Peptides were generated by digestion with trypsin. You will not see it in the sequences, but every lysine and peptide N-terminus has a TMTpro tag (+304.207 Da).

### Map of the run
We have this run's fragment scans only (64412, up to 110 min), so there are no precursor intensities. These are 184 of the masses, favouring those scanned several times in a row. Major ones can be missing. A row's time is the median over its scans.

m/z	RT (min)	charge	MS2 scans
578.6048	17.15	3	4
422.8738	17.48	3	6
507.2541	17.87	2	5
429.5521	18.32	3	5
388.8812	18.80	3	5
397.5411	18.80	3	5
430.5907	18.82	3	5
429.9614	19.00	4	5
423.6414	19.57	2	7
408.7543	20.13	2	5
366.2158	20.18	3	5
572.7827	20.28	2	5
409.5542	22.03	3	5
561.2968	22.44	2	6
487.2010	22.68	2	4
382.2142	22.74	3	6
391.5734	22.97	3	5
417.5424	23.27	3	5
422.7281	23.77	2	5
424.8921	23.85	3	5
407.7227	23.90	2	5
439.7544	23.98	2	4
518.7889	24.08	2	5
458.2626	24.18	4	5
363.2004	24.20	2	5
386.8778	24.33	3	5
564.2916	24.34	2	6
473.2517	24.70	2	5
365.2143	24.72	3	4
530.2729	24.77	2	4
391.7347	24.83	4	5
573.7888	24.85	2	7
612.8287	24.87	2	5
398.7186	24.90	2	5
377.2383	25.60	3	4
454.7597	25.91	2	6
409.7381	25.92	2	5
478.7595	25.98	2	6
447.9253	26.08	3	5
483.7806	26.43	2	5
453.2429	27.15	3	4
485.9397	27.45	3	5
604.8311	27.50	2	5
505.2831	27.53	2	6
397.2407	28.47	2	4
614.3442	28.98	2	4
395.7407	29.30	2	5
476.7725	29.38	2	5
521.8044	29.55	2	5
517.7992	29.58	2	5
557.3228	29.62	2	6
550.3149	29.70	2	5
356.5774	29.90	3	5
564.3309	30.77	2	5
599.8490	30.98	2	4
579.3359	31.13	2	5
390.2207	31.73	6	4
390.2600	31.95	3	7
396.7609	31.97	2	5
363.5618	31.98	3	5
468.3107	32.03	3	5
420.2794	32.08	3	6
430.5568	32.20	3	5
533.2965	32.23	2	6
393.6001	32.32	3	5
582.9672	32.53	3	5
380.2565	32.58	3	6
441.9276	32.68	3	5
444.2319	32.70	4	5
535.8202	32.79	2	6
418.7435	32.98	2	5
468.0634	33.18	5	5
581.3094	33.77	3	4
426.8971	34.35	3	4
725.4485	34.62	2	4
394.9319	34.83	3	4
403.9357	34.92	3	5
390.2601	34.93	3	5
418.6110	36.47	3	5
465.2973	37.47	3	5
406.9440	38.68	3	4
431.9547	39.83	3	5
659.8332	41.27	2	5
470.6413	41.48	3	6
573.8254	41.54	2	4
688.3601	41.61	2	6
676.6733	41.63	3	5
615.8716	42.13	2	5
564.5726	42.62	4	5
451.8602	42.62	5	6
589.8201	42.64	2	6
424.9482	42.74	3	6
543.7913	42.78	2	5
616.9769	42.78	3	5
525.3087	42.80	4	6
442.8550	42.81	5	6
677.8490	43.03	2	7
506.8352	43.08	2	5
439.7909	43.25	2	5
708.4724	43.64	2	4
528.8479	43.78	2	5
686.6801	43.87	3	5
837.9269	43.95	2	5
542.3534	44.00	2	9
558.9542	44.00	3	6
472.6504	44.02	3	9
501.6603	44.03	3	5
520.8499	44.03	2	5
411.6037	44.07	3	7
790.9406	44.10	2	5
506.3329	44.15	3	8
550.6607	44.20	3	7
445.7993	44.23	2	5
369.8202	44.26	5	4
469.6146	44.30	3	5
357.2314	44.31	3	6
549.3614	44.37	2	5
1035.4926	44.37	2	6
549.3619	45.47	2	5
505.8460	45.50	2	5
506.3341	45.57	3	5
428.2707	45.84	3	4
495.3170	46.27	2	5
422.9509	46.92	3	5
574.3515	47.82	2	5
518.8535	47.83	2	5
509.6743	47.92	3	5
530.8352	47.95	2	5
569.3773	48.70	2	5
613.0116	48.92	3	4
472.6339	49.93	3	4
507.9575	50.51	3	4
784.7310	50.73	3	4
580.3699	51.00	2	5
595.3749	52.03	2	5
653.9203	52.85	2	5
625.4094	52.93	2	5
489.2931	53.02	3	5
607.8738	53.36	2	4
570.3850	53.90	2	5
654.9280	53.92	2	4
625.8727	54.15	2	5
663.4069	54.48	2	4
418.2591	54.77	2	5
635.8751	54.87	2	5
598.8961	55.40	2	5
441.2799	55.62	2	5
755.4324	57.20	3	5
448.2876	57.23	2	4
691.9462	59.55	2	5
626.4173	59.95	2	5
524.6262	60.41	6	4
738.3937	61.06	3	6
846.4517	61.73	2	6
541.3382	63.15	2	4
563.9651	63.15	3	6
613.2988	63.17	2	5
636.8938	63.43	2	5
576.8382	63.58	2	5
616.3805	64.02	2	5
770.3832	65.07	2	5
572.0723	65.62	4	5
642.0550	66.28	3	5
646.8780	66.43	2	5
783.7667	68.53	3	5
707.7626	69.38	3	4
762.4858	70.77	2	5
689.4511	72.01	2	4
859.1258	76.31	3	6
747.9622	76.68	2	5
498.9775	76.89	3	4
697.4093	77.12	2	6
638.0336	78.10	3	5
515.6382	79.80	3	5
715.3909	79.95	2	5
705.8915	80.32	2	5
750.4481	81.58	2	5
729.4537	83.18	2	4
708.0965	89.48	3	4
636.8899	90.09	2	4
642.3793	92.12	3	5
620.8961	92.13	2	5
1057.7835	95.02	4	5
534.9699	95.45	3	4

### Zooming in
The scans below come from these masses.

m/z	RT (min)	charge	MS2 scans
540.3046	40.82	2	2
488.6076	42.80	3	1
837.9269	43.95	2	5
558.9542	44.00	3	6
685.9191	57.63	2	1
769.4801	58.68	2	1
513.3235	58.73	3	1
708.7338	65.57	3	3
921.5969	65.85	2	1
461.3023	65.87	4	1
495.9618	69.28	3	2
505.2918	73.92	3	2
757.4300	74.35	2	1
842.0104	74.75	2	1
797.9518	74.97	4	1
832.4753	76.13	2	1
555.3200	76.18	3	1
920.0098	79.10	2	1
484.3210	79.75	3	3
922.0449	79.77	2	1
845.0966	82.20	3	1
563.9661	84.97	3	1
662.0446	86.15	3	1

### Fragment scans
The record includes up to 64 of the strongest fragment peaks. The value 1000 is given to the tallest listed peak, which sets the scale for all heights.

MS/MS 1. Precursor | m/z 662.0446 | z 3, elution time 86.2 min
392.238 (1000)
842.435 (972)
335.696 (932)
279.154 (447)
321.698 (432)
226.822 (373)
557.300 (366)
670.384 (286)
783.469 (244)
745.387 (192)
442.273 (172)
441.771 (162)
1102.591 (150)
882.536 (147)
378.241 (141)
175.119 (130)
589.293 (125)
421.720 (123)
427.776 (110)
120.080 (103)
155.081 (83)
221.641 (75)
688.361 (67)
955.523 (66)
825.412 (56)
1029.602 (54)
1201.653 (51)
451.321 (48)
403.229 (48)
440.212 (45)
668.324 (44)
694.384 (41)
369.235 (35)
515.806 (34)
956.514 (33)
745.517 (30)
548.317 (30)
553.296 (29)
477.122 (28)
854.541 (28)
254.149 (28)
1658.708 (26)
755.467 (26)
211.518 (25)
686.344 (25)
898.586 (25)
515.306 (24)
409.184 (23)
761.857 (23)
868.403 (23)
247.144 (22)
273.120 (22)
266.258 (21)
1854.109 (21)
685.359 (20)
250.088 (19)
First choice: HDILVFLPGVGEIDR (99%)
Fragment annotation:
392.238 b4++
842.435 y8
335.696 b3++
279.154 b2++
557.300 b2
670.384 b3
783.469 b4
745.387 y7
442.273 b1
441.771 b5++
1102.591 y10
882.536 b5
175.119 y1
589.293 y5
421.720 y8++
120.080 Imm-F
155.081 int. PG
221.641 b1++
688.361 y6
955.523 y9
825.412 y8-NH3
1029.602 b6
1201.653 y11
403.229 y3
440.212 int. PGVGE
553.296 int. PGVGEI
854.541 a5
254.149 int. PGV
515.306 b6++
247.144 int. VF
273.120 y2-NH3

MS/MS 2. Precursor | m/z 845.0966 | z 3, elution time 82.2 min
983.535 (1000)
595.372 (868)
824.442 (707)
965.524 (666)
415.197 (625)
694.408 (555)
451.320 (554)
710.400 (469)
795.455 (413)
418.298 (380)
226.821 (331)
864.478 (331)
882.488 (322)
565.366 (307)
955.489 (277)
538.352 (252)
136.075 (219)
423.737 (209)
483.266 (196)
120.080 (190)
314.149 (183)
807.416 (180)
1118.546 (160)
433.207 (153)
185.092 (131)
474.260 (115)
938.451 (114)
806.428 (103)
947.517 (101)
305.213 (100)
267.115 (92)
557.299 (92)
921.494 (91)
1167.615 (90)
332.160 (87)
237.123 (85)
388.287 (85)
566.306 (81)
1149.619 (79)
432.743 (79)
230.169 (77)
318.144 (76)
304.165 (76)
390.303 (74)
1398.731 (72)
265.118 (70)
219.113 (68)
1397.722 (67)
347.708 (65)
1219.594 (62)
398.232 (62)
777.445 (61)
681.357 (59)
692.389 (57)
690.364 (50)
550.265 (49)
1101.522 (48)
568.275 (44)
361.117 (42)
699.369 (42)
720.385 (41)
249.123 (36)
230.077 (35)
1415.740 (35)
First choice: LFETSTPSFTYMNDGSK (99%)
Fragment annotation:
983.535 b6
595.372 y3
824.442 y5
965.524 b6-H2O
694.408 b3
451.320 y1
710.400 y4
795.455 b4
418.298 b1
864.478 b5-H2O
882.488 b5
565.366 b2
955.489 y6
538.352 y2
136.075 Imm-Y
120.080 Imm-F
314.149 int. PSF-H2O
807.416 y5-NH3
1118.546 y7
433.207 int. TPSF
185.092 int. PS
938.451 y6-NH3
806.428 y5-H2O
305.213 cleaved tag
1167.615 b8
332.160 int. PSF
237.123 int. TY-CO
1149.619 b8-H2O
390.303 a1
1398.731 b10-H2O isotope
265.118 int. TY
1397.722 b10-H2O
1219.594 y8
777.445 b4-H2O
692.389 y4-H2O
1101.522 y7-NH3
361.117 int. MND
249.123 int. FT
230.077 int. ND
1415.740 b10

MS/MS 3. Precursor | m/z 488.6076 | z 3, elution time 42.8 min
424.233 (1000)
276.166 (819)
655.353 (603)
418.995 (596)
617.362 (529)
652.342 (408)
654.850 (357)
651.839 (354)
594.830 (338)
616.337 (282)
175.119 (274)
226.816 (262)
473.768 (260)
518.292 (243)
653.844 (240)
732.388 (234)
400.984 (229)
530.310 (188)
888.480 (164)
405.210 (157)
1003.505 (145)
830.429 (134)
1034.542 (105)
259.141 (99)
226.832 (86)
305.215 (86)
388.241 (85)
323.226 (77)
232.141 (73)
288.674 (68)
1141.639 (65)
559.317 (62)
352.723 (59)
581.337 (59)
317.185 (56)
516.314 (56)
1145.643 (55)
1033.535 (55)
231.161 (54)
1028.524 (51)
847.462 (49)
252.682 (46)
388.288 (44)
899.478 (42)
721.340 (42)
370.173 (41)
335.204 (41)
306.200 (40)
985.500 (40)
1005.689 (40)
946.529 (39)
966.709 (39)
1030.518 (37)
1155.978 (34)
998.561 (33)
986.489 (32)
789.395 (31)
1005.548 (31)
First choice: RDGVDVIETR (99%)
Fragment annotation:
424.233 b5++
276.166 y2
617.362 y5
594.830 b8++
616.337 b3-NH3
175.119 y1
473.768 b6++
518.292 y4
732.388 y6
530.310 b7++
888.480 y8
405.210 y3
1003.505 y9
830.429 b5-NH3
259.141 y2-NH3
305.215 cleaved tag
288.674 b2++
559.317 b2-NH3
317.185 b3++
231.161 b1++
847.462 b5
985.500 y9-H2O
946.529 b6

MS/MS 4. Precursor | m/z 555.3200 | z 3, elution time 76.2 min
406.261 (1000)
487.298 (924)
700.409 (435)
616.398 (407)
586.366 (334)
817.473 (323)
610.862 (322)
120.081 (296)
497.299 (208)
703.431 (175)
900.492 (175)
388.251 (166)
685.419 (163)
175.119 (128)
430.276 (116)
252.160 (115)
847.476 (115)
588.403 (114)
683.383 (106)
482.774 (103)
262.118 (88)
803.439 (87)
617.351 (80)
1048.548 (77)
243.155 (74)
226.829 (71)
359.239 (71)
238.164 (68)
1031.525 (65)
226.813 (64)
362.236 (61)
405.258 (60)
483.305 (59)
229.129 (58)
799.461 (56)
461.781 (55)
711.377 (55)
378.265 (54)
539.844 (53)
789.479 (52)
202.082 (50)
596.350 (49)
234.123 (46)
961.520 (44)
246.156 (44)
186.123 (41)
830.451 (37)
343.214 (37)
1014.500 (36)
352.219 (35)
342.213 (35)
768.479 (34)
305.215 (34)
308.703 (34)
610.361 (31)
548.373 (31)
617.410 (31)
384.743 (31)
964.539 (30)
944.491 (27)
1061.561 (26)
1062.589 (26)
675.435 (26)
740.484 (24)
First choice: TPLSNFNVGAIAR (99%)
Fragment annotation:
406.261 b1
487.298 y5
700.409 y7
616.398 b3
586.366 y6
817.473 b5
120.081 Imm-F
703.431 b4
685.419 b4-H2O
175.119 y1
430.276 y4
847.476 y8
588.403 a3
683.383 y7-NH3
262.118 int. NF
1048.548 y10
359.239 y3
1031.525 y10-NH3
229.129 y2-NH3
799.461 b5-H2O
378.265 a1
789.479 a5
202.082 int. SN
234.123 int. NF-CO
961.520 y9
246.156 y2
830.451 y8-NH3
342.213 y3-NH3
305.215 cleaved tag
964.539 b6
944.491 y9-NH3
1061.561 b7-NH3
675.435 a4

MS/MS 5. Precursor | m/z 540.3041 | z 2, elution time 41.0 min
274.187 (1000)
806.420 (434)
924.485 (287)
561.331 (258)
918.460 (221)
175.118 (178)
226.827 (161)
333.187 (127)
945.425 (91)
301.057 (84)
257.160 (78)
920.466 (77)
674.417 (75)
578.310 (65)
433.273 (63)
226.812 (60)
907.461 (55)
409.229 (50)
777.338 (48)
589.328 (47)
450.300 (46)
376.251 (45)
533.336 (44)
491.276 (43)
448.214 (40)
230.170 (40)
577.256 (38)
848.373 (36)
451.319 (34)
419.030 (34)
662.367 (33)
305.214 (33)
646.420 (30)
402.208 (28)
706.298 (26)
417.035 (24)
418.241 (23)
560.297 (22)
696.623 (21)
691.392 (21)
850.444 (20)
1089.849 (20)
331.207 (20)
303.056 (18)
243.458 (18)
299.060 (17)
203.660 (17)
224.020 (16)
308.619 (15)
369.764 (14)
First choice: GESLDVR (55%); alternatively none of these (45%)
Fragment annotation:
274.187 y2
806.420 b5
175.118 y1
257.160 y2-NH3
578.310 b3
589.328 y5
491.276 b2
305.214 cleaved tag
560.297 b3-H2O
691.392 b4

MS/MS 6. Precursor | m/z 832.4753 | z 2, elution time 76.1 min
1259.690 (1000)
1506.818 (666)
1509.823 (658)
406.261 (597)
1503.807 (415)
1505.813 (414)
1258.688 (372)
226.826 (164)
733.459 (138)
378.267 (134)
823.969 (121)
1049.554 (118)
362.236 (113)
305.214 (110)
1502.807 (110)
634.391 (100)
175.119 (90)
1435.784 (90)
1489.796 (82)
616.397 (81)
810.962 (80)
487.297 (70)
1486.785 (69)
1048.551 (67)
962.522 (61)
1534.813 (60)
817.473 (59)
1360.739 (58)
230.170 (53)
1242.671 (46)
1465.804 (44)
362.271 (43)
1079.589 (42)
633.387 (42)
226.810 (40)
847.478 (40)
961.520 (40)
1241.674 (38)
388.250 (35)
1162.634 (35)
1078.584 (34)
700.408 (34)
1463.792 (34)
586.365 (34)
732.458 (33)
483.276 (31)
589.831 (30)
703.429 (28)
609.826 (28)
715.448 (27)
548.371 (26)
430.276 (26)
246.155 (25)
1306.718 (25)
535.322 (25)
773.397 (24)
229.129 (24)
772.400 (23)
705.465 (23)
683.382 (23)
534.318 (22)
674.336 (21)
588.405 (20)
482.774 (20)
The same neutral mass as scan 4, in a different charge state and at about the same time. Shared peaks include scan 4's y2, y4, y5, y6, y7, y8, y9 and y10.
First choice: TPLSNFNVGAIAR (99%)
Fragment annotation:
406.261 b1
1258.688 y12
378.267 a1
305.214 cleaved tag
175.119 y1
616.397 b3
487.297 y5
1048.551 y10
817.473 b5
1079.589 b7 isotope
847.478 y8
961.520 y9
1078.584 b7
700.408 y7
586.365 y6
703.429 b4
430.276 y4
246.155 y2
229.129 y2-NH3
683.382 y7-NH3
588.405 a3

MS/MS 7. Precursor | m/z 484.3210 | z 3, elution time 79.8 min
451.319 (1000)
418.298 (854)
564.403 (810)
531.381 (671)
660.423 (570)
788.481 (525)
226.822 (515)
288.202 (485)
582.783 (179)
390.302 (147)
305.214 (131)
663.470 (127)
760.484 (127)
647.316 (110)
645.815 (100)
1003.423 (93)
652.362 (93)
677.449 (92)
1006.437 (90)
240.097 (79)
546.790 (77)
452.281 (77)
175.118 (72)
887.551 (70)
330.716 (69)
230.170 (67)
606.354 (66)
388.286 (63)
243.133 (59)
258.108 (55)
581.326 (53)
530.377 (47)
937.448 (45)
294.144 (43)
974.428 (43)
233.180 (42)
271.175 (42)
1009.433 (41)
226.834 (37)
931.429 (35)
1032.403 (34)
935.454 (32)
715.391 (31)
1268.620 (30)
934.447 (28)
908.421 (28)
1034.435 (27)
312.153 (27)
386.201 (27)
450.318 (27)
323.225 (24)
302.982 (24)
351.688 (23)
First choice: IIEQVLK (99%)
Fragment annotation:
451.319 y1
418.298 b1
564.403 y2
531.381 b2
660.423 b3
788.481 b4
390.302 a1
305.214 cleaved tag
663.470 y3
760.484 a4
240.097 int. EQ-H2O
887.551 b5
243.133 int. IE
258.108 int. EQ

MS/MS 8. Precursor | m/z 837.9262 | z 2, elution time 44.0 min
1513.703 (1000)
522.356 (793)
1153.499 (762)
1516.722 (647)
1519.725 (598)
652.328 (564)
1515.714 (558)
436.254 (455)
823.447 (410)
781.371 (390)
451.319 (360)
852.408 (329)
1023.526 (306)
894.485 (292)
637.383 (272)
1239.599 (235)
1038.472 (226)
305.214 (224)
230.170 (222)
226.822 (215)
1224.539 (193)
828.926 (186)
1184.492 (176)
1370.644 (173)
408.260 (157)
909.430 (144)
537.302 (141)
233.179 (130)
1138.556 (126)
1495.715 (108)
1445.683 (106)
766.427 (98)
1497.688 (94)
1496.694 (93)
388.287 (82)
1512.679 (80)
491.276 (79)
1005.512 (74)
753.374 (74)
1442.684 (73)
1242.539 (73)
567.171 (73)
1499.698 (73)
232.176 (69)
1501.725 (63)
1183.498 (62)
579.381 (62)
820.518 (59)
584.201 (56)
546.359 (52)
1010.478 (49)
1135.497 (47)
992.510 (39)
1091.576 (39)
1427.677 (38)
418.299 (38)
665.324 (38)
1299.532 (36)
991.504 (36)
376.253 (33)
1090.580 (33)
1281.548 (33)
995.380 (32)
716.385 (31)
First choice: MTDEAGEDAK (99%)
Fragment annotation:
522.356 y2
1153.499 b8
652.328 b3
436.254 b1
823.447 y5
781.371 b4
451.319 y1
852.408 b5
1023.526 y7
894.485 y6
637.383 y3
1239.599 y9
1038.472 b7
305.214 cleaved tag
1224.539 b9
828.926 p-H2O++
408.260 a1
909.430 b6
537.302 b2
1138.556 y8
766.427 y4
1005.512 y7-H2O
753.374 a4
1010.478 a7
1135.497 b8-H2O

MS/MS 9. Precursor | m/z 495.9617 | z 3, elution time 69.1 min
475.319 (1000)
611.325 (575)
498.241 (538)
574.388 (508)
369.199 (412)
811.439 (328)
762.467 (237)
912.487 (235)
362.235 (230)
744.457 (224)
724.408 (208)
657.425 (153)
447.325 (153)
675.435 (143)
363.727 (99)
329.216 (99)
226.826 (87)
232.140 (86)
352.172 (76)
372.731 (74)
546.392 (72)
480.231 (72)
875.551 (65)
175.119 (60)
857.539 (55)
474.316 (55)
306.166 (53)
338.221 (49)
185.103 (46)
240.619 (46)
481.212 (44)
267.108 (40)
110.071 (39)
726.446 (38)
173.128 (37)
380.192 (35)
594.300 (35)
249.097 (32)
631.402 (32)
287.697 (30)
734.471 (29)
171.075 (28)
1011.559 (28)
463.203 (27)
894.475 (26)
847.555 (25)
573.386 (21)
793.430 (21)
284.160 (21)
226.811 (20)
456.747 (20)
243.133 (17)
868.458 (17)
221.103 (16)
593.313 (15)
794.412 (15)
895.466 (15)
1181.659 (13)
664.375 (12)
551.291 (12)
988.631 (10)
First choice: GLVTSLIEHGR (99%)
Fragment annotation:
475.319 b2
611.325 y5
498.241 y4
574.388 b3
369.199 y3
811.439 y7
762.467 b5
912.487 y8
362.235 b1
744.457 b5-H2O
724.408 y6
657.425 b4-H2O
447.325 a2
675.435 b4
232.140 y2
352.172 y3-NH3
546.392 a3
480.231 y4-H2O
875.551 b6
175.119 y1
857.539 b6-H2O
306.166 y5++
185.103 y3++
240.619 y4-H2O++
481.212 y4-NH3
267.108 int. EH
110.071 Imm-H
380.192 int. IEH
594.300 y5-NH3
249.097 int. EH-H2O
734.471 a5
1011.559 y9
894.475 y8-H2O
847.555 a6
793.430 y7-H2O
456.747 y8++
243.133 int. IE
593.313 y5-H2O
794.412 y7-NH3
895.466 y8-NH3
988.631 b7

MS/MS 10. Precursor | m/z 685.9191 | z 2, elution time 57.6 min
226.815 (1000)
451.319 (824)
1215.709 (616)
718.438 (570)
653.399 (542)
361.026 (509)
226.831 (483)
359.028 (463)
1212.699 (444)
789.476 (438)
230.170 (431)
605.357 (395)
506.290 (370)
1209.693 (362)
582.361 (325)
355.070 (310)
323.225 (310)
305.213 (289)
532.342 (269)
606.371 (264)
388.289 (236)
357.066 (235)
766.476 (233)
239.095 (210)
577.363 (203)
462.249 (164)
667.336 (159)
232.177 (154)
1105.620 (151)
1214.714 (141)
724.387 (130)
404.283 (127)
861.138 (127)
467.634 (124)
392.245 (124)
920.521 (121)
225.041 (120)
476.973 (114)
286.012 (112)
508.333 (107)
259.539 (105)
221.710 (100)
First choice: SNVIAMK (99%)
Fragment annotation:
451.319 y1
718.438 b4
653.399 y3
789.476 b5
605.357 b3
506.290 b2
582.361 y2
305.213 cleaved tag
766.476 y4
577.363 a3
392.245 b1
920.521 b6

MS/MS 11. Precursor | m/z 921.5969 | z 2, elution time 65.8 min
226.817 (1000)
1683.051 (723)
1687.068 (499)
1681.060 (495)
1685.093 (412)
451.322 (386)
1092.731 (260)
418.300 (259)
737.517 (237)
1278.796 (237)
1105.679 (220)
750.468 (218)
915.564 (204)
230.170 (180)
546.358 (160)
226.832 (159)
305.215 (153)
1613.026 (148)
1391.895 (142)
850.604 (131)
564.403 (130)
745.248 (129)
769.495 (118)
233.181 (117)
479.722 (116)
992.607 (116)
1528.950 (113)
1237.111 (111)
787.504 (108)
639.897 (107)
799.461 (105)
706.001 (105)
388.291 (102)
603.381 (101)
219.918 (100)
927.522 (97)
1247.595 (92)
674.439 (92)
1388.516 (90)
First choice: KLLEGELK (95%)
Fragment annotation:
451.322 y1
1092.731 b4
737.517 b1
1278.796 b6
1105.679 y7
750.468 y4
305.215 cleaved tag
1391.895 b7
850.604 b2
564.403 y2
992.607 y6
639.897 b6++

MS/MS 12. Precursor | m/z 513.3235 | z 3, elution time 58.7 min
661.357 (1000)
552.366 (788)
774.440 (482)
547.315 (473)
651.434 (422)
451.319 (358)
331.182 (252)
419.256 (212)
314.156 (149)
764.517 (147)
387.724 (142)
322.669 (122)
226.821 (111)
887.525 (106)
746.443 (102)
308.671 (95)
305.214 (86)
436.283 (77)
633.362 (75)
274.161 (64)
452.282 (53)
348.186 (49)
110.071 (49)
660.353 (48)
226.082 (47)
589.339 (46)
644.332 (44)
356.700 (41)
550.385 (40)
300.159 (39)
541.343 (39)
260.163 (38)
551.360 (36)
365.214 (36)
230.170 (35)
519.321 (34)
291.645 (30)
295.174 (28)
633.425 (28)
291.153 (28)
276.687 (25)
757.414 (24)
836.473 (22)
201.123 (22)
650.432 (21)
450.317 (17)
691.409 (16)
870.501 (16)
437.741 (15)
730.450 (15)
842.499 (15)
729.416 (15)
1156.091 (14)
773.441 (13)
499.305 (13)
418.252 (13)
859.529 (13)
First choice: NQNLLVTK (99%)
Fragment annotation:
661.357 b3
552.366 y2
774.440 b4
547.315 b2
651.434 y3
451.319 y1
419.256 b1
764.517 y4
887.525 b5
746.443 a4
305.214 cleaved tag
633.362 a3
644.332 b3-NH3
519.321 a2
633.425 y3-H2O
276.687 y2++
757.414 b4-NH3
201.123 int. VT
870.501 b5-NH3
859.529 a5

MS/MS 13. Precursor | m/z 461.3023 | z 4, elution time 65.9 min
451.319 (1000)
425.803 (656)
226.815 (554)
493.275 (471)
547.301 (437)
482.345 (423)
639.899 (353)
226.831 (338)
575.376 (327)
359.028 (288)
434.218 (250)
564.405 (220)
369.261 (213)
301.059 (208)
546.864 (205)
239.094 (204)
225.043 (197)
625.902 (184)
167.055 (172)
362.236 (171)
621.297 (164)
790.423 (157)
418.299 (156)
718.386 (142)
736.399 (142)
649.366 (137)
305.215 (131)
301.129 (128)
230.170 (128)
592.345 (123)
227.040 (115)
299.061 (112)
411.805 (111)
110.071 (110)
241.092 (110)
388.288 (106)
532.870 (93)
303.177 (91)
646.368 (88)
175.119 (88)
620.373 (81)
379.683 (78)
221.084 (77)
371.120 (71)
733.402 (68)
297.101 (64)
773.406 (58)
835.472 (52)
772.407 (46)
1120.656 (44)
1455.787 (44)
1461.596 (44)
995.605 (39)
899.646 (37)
The same neutral mass as scan 11, at another charge and at about the same time. Shared peaks include scan 11's b6++, y1 and y2.
First choice: KLLEGELK (99%)
Fragment annotation:
451.319 y1
425.803 b2++
482.345 b3++
639.899 b6++
575.376 b5++
564.405 y2
369.261 b1++
546.864 b4++
305.215 cleaved tag
Likely co-fragmented peptide: GMVGSVLMQR/3 at m/z 461.26, with y1 175.119, y2 303.177, y3 434.218, b2 493.275, y4 547.301, b3 592.345, y5 646.368, b4 649.366, y6 733.402, b5 736.399, y7 790.423

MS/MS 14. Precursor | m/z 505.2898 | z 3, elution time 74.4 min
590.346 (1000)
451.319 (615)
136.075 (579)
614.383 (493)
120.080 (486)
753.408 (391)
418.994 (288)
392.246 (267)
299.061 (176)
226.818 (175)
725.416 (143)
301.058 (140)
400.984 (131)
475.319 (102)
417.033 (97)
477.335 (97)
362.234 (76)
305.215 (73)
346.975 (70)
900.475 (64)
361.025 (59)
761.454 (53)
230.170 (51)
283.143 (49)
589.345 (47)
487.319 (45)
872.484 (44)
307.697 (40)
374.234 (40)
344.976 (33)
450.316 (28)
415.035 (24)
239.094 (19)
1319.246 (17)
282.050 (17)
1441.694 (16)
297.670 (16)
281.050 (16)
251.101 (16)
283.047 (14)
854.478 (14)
First choice: GLDYFYK (99%)
Fragment annotation:
590.346 b3
451.319 y1
136.075 Imm-Y
614.383 y2
120.080 Imm-F
753.408 b4
725.416 a4
475.319 b2
362.234 b1
305.215 cleaved tag
900.475 b5
761.454 y3
872.484 a5
307.697 y2++

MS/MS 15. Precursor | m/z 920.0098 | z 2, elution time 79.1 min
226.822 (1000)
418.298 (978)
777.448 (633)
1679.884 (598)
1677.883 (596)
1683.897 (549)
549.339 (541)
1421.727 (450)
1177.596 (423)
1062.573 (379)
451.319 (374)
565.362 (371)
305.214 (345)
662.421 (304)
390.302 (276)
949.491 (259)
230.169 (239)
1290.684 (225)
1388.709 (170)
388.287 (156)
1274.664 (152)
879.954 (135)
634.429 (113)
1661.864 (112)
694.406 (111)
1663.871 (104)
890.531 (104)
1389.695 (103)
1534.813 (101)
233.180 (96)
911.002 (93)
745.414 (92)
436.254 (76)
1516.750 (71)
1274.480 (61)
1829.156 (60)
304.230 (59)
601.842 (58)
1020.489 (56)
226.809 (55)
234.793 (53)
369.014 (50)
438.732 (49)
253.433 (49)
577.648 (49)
First choice: IMIDLD[-18.0106]GTENK (85%); alternatively none of these (15%)
Fragment annotation:
418.298 b1
777.448 b4
549.339 b2
1421.727 y10
1177.596 y8
1062.573 y7
451.319 y1
565.362 y2
305.214 cleaved tag
662.421 b3
390.302 a1
949.491 y6
1290.684 y9
1388.709 b10
1274.664 b9
634.429 a3
694.406 y3
890.531 b5
911.002 p-H2O++

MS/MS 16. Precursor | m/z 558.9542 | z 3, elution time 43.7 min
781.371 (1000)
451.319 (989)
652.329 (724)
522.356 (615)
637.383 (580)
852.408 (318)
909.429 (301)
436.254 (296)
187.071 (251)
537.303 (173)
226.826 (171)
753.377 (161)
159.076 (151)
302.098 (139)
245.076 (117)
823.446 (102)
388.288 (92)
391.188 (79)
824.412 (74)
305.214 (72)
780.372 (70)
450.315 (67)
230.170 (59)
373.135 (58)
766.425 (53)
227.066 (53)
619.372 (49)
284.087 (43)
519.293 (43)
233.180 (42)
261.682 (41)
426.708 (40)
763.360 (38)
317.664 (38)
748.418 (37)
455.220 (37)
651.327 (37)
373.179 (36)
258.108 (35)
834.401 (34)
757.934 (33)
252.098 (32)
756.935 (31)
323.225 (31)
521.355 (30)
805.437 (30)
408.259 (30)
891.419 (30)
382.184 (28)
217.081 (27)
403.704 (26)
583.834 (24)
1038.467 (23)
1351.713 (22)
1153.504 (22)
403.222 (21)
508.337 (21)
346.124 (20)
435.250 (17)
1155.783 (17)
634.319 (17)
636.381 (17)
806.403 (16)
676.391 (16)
The same neutral mass as scan 8, at another charge and at about the same time. The peaks in common include scan 8's b6, b7, b8, y1, y2, y3, y4 and y5.
First choice: MTDEAGEDAK (99%)
Fragment annotation:
781.371 b4
451.319 y1
652.329 b3
522.356 y2
637.383 y3
852.408 b5
909.429 b6
436.254 b1
187.071 int. GE
537.303 b2
753.377 a4
159.076 int. GE-CO
302.098 int. GED
245.076 int. DE
823.446 y5
824.412 a5
305.214 cleaved tag
373.135 int. DEAG
766.425 y4
227.066 int. DE-H2O
619.372 y3-H2O
284.087 int. GED-H2O
519.293 b2-H2O
261.682 y2++
763.360 b4-H2O
748.418 y4-H2O
258.108 int. EAG
834.401 b5-H2O
805.437 y5-H2O
408.259 a1
891.419 b6-H2O
217.081 int. TD
1038.467 b7
1153.504 b8
403.222 y5-H2O++
346.124 int. TDE
634.319 b3-H2O

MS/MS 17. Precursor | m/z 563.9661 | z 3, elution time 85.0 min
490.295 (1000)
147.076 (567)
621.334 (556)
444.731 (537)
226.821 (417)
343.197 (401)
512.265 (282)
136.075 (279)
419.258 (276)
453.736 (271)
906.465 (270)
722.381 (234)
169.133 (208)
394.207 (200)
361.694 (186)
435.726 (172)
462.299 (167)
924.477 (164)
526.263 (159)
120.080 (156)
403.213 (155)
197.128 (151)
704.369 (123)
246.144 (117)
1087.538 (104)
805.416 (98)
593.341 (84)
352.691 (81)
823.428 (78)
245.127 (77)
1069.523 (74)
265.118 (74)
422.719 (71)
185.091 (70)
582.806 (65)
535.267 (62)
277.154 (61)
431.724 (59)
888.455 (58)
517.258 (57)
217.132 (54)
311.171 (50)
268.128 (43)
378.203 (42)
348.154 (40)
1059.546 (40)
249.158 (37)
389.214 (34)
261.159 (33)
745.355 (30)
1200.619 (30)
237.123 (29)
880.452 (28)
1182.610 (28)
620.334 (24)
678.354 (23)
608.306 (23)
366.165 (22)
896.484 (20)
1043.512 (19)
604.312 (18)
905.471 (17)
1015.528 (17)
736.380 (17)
First choice: NAMTTTYLFPVQ (99%)
Fragment annotation:
490.295 b2
147.076 y1
621.334 b3
343.197 y3
136.075 Imm-Y
419.258 b1
906.465 b6-H2O
722.381 b4
169.133 int. PV-CO
462.299 a2
924.477 b6
120.080 Imm-F
197.128 int. PV
704.369 b4-H2O
246.144 y2
1087.538 b7
805.416 b5-H2O
593.341 a3
823.428 b5
245.127 int. FP
1069.523 b7-H2O
265.118 int. TY
277.154 int. YL
217.132 int. FP-CO
378.203 int. TYL
348.154 int. TTY-H2O
1059.546 a7
249.158 int. YL-CO
261.159 int. LF
1200.619 b8
237.123 int. TY-CO
1182.610 b8-H2O
366.165 int. TTY
896.484 a6
604.312 b3-NH3

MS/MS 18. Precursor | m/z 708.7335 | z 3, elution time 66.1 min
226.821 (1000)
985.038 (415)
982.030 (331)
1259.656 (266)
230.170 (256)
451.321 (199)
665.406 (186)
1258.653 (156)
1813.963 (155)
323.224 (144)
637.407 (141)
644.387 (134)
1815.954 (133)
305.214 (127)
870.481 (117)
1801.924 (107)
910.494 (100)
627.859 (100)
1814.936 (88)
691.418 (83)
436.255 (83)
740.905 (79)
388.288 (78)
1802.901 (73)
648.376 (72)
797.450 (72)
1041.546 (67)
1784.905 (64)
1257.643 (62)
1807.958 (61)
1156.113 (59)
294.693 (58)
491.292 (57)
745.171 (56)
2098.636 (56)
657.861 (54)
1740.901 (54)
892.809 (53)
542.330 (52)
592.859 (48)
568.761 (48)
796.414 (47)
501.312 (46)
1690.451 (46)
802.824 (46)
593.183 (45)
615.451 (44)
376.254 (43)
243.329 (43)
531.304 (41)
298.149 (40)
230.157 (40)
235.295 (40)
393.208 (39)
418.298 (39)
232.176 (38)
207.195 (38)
First choice: no peptide assigned

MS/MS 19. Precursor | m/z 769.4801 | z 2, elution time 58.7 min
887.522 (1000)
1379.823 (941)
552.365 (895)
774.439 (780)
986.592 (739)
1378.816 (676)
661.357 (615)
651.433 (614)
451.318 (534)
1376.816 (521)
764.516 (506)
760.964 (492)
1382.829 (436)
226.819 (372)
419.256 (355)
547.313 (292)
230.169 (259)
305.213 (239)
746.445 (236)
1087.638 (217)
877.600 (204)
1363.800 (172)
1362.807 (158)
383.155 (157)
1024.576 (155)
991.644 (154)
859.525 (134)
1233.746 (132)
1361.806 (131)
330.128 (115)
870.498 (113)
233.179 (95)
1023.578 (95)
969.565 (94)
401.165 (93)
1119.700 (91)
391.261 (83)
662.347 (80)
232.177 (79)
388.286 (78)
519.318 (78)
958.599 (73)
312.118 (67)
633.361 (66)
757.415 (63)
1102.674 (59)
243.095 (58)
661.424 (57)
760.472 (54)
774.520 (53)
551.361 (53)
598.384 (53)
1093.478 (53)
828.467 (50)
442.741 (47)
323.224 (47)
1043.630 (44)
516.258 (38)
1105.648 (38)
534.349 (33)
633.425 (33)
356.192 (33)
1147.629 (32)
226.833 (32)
Same neutral mass as scan 12, in a different charge state and at about the same time. The peaks in common include scan 12's b2, b3, b4, b5, y1, y2, y3 and y4.
First choice: NQNLLVTK (99%)
Fragment annotation:
887.522 b5
552.365 y2
774.439 b4
986.592 b6
661.357 b3
651.433 y3
451.318 y1
764.516 y4
760.964 p-NH3++
419.256 b1
547.313 b2
305.213 cleaved tag
746.445 a4
1087.638 b7
877.600 y5
991.644 y6
859.525 a5
870.498 b5-NH3
969.565 b6-NH3
1119.700 y7
391.261 a1
519.318 a2
958.599 a6
633.361 a3
757.415 b4-NH3
1102.674 y7-NH3
760.472 p-H2O++
534.349 y2-H2O
633.425 y3-H2O
356.192 int. QNL

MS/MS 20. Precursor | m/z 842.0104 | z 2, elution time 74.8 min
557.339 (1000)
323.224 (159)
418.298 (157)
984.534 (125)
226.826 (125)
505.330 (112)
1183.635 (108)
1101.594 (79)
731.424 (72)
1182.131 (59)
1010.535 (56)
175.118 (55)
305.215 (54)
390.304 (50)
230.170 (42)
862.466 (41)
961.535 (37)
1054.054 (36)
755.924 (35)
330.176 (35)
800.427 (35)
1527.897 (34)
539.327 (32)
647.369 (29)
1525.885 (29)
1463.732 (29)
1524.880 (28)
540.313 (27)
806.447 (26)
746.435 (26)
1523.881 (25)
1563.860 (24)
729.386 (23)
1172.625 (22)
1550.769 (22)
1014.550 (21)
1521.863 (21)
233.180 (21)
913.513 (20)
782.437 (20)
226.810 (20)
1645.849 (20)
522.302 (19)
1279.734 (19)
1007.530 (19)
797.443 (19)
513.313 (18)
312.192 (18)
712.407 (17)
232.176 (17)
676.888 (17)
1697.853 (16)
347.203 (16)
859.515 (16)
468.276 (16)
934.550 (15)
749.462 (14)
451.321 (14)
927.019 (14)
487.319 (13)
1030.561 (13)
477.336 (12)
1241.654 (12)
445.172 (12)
First choice: VSTLSAAPLPPGLR (80%); alternatively VTSLSAAPLPPGLR (10%)
Fragment annotation for the first candidate:
175.118 y1
305.215 cleaved tag
961.535 y10-NH3
539.327 y5
522.302 y5-NH3
1279.734 y13
934.550 b7
749.462 y7

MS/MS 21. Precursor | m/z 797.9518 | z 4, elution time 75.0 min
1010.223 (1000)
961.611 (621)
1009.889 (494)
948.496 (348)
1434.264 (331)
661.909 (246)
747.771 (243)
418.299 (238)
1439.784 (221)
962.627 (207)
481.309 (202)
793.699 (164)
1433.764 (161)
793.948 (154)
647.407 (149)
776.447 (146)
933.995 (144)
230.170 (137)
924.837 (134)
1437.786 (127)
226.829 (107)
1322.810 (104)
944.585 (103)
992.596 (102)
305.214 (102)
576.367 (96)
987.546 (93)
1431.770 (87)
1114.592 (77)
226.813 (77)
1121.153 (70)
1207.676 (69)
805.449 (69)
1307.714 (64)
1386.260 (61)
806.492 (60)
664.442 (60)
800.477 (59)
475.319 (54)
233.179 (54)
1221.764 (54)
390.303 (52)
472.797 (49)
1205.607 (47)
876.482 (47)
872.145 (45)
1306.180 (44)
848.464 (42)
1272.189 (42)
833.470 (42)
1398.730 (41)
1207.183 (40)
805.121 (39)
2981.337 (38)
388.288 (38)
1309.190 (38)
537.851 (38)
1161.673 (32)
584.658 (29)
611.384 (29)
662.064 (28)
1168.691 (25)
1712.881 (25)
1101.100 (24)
First choice: LGTAEGDAWNKDTFIPTVGKR (99%)
Fragment annotation:
961.611 y6
948.496 b7
661.909 y9++
747.771 y14+++
418.299 b1
481.309 y6++
793.699 p-NH3++++
793.948 p-NH3++++ isotope
647.407 b4
776.447 b5
933.995 b12++
1322.810 y9
944.585 y6-NH3
992.596 y12++
305.214 cleaved tag
576.367 b3
1114.592 b15++
1121.153 y14++
1207.676 y16++ isotope
805.449 y16+++ isotope
1386.260 y20++
664.442 y3
475.319 b2
1221.764 y8
390.303 a1
472.797 y6-NH3++
1205.607 b9
876.482 b11++
848.464 int. WNKD
833.470 b6
1207.183 y16++
805.121 y16+++
537.851 y7++
611.384 y8++
662.064 y12+++

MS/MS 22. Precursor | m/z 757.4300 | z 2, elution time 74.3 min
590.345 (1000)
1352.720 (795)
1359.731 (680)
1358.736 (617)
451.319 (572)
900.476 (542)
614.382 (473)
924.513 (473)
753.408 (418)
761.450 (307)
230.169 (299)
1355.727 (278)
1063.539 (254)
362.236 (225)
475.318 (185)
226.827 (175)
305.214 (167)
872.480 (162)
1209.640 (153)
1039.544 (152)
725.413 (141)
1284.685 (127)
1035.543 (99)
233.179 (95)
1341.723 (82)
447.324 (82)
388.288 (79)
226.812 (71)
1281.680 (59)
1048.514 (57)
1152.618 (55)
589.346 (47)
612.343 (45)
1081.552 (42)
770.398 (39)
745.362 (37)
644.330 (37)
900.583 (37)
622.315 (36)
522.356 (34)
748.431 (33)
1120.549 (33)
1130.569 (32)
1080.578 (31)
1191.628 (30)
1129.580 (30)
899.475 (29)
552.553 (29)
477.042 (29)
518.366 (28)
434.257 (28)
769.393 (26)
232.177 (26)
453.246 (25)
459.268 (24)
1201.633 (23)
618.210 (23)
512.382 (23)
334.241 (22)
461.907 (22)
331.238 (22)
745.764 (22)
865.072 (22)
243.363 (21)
The same neutral mass as scan 14, in a different charge state and at about the same time. Shared peaks include that scan's b1, b2, b3, b4, b5, y1, y2 and y3.
First choice: GLDYFYK (99%)
Fragment annotation:
590.345 b3
451.319 y1
900.476 b5
614.382 y2
924.513 y4
753.408 b4
761.450 y3
1063.539 b6
362.236 b1
475.318 b2
305.214 cleaved tag
872.480 a5
1039.544 y5
725.413 a4
1035.543 a6
447.324 a2
1152.618 y6
748.431 p-H2O++
334.241 a1

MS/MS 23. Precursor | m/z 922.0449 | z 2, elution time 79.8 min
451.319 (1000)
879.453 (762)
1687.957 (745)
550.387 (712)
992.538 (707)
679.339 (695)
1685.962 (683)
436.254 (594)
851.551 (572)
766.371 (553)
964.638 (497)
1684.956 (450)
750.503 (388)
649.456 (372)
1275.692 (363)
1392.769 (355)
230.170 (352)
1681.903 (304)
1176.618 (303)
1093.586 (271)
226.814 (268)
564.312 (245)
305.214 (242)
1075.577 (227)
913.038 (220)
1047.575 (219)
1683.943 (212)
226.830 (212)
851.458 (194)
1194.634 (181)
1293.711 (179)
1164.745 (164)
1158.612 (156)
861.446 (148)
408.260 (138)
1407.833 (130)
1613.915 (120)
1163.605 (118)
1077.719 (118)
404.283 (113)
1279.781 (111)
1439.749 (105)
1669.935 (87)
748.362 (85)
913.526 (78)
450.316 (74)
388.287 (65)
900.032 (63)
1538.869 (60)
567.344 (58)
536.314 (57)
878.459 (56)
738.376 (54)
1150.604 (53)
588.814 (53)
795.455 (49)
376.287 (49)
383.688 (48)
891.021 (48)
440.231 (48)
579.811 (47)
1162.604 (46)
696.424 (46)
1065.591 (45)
First choice: MQDSILTTVVK (99%)
Fragment annotation:
451.319 y1
879.453 b5
550.387 y2
992.538 b6
679.339 b3
436.254 b1
851.551 y5
766.371 b4
964.638 y6
750.503 y4
649.456 y3
1275.692 b9-H2O
1392.769 b10
1176.618 b8-H2O
1093.586 b7
564.312 b2
305.214 cleaved tag
1075.577 b7-H2O
913.038 p-H2O++
851.458 a5
1194.634 b8
1293.711 b9
1164.745 y8
861.446 b5-H2O
408.260 a1
1407.833 y10
1077.719 y7
1279.781 y9
748.362 b4-H2O
913.526 p-NH3++
536.314 a2
738.376 a4
1065.591 a7

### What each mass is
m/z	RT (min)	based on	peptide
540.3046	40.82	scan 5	GESLDVR (uncertain)
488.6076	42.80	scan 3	RDGVDVIETR
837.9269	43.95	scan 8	MTDEAGEDAK
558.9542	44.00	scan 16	MTDEAGEDAK
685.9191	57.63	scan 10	SNVIAMK
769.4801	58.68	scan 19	NQNLLVTK
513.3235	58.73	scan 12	NQNLLVTK
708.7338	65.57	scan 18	unassigned
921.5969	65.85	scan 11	KLLEGELK
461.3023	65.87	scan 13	KLLEGELK
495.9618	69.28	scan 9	GLVTSLIEHGR
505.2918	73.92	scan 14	GLDYFYK
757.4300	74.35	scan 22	GLDYFYK
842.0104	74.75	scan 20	VSTLSAAPLPPGLR (uncertain)
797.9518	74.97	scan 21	LGTAEGDAWNKDTFIPTVGKR
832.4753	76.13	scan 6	TPLSNFNVGAIAR
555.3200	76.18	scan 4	TPLSNFNVGAIAR
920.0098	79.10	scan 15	IMIDLD[-18.0106]GTENK
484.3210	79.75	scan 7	IIEQVLK
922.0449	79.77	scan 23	MQDSILTTVVK
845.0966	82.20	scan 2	LFETSTPSFTYMNDGSK
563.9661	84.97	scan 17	NAMTTTYLFPVQ
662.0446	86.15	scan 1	HDILVFLPGVGEIDR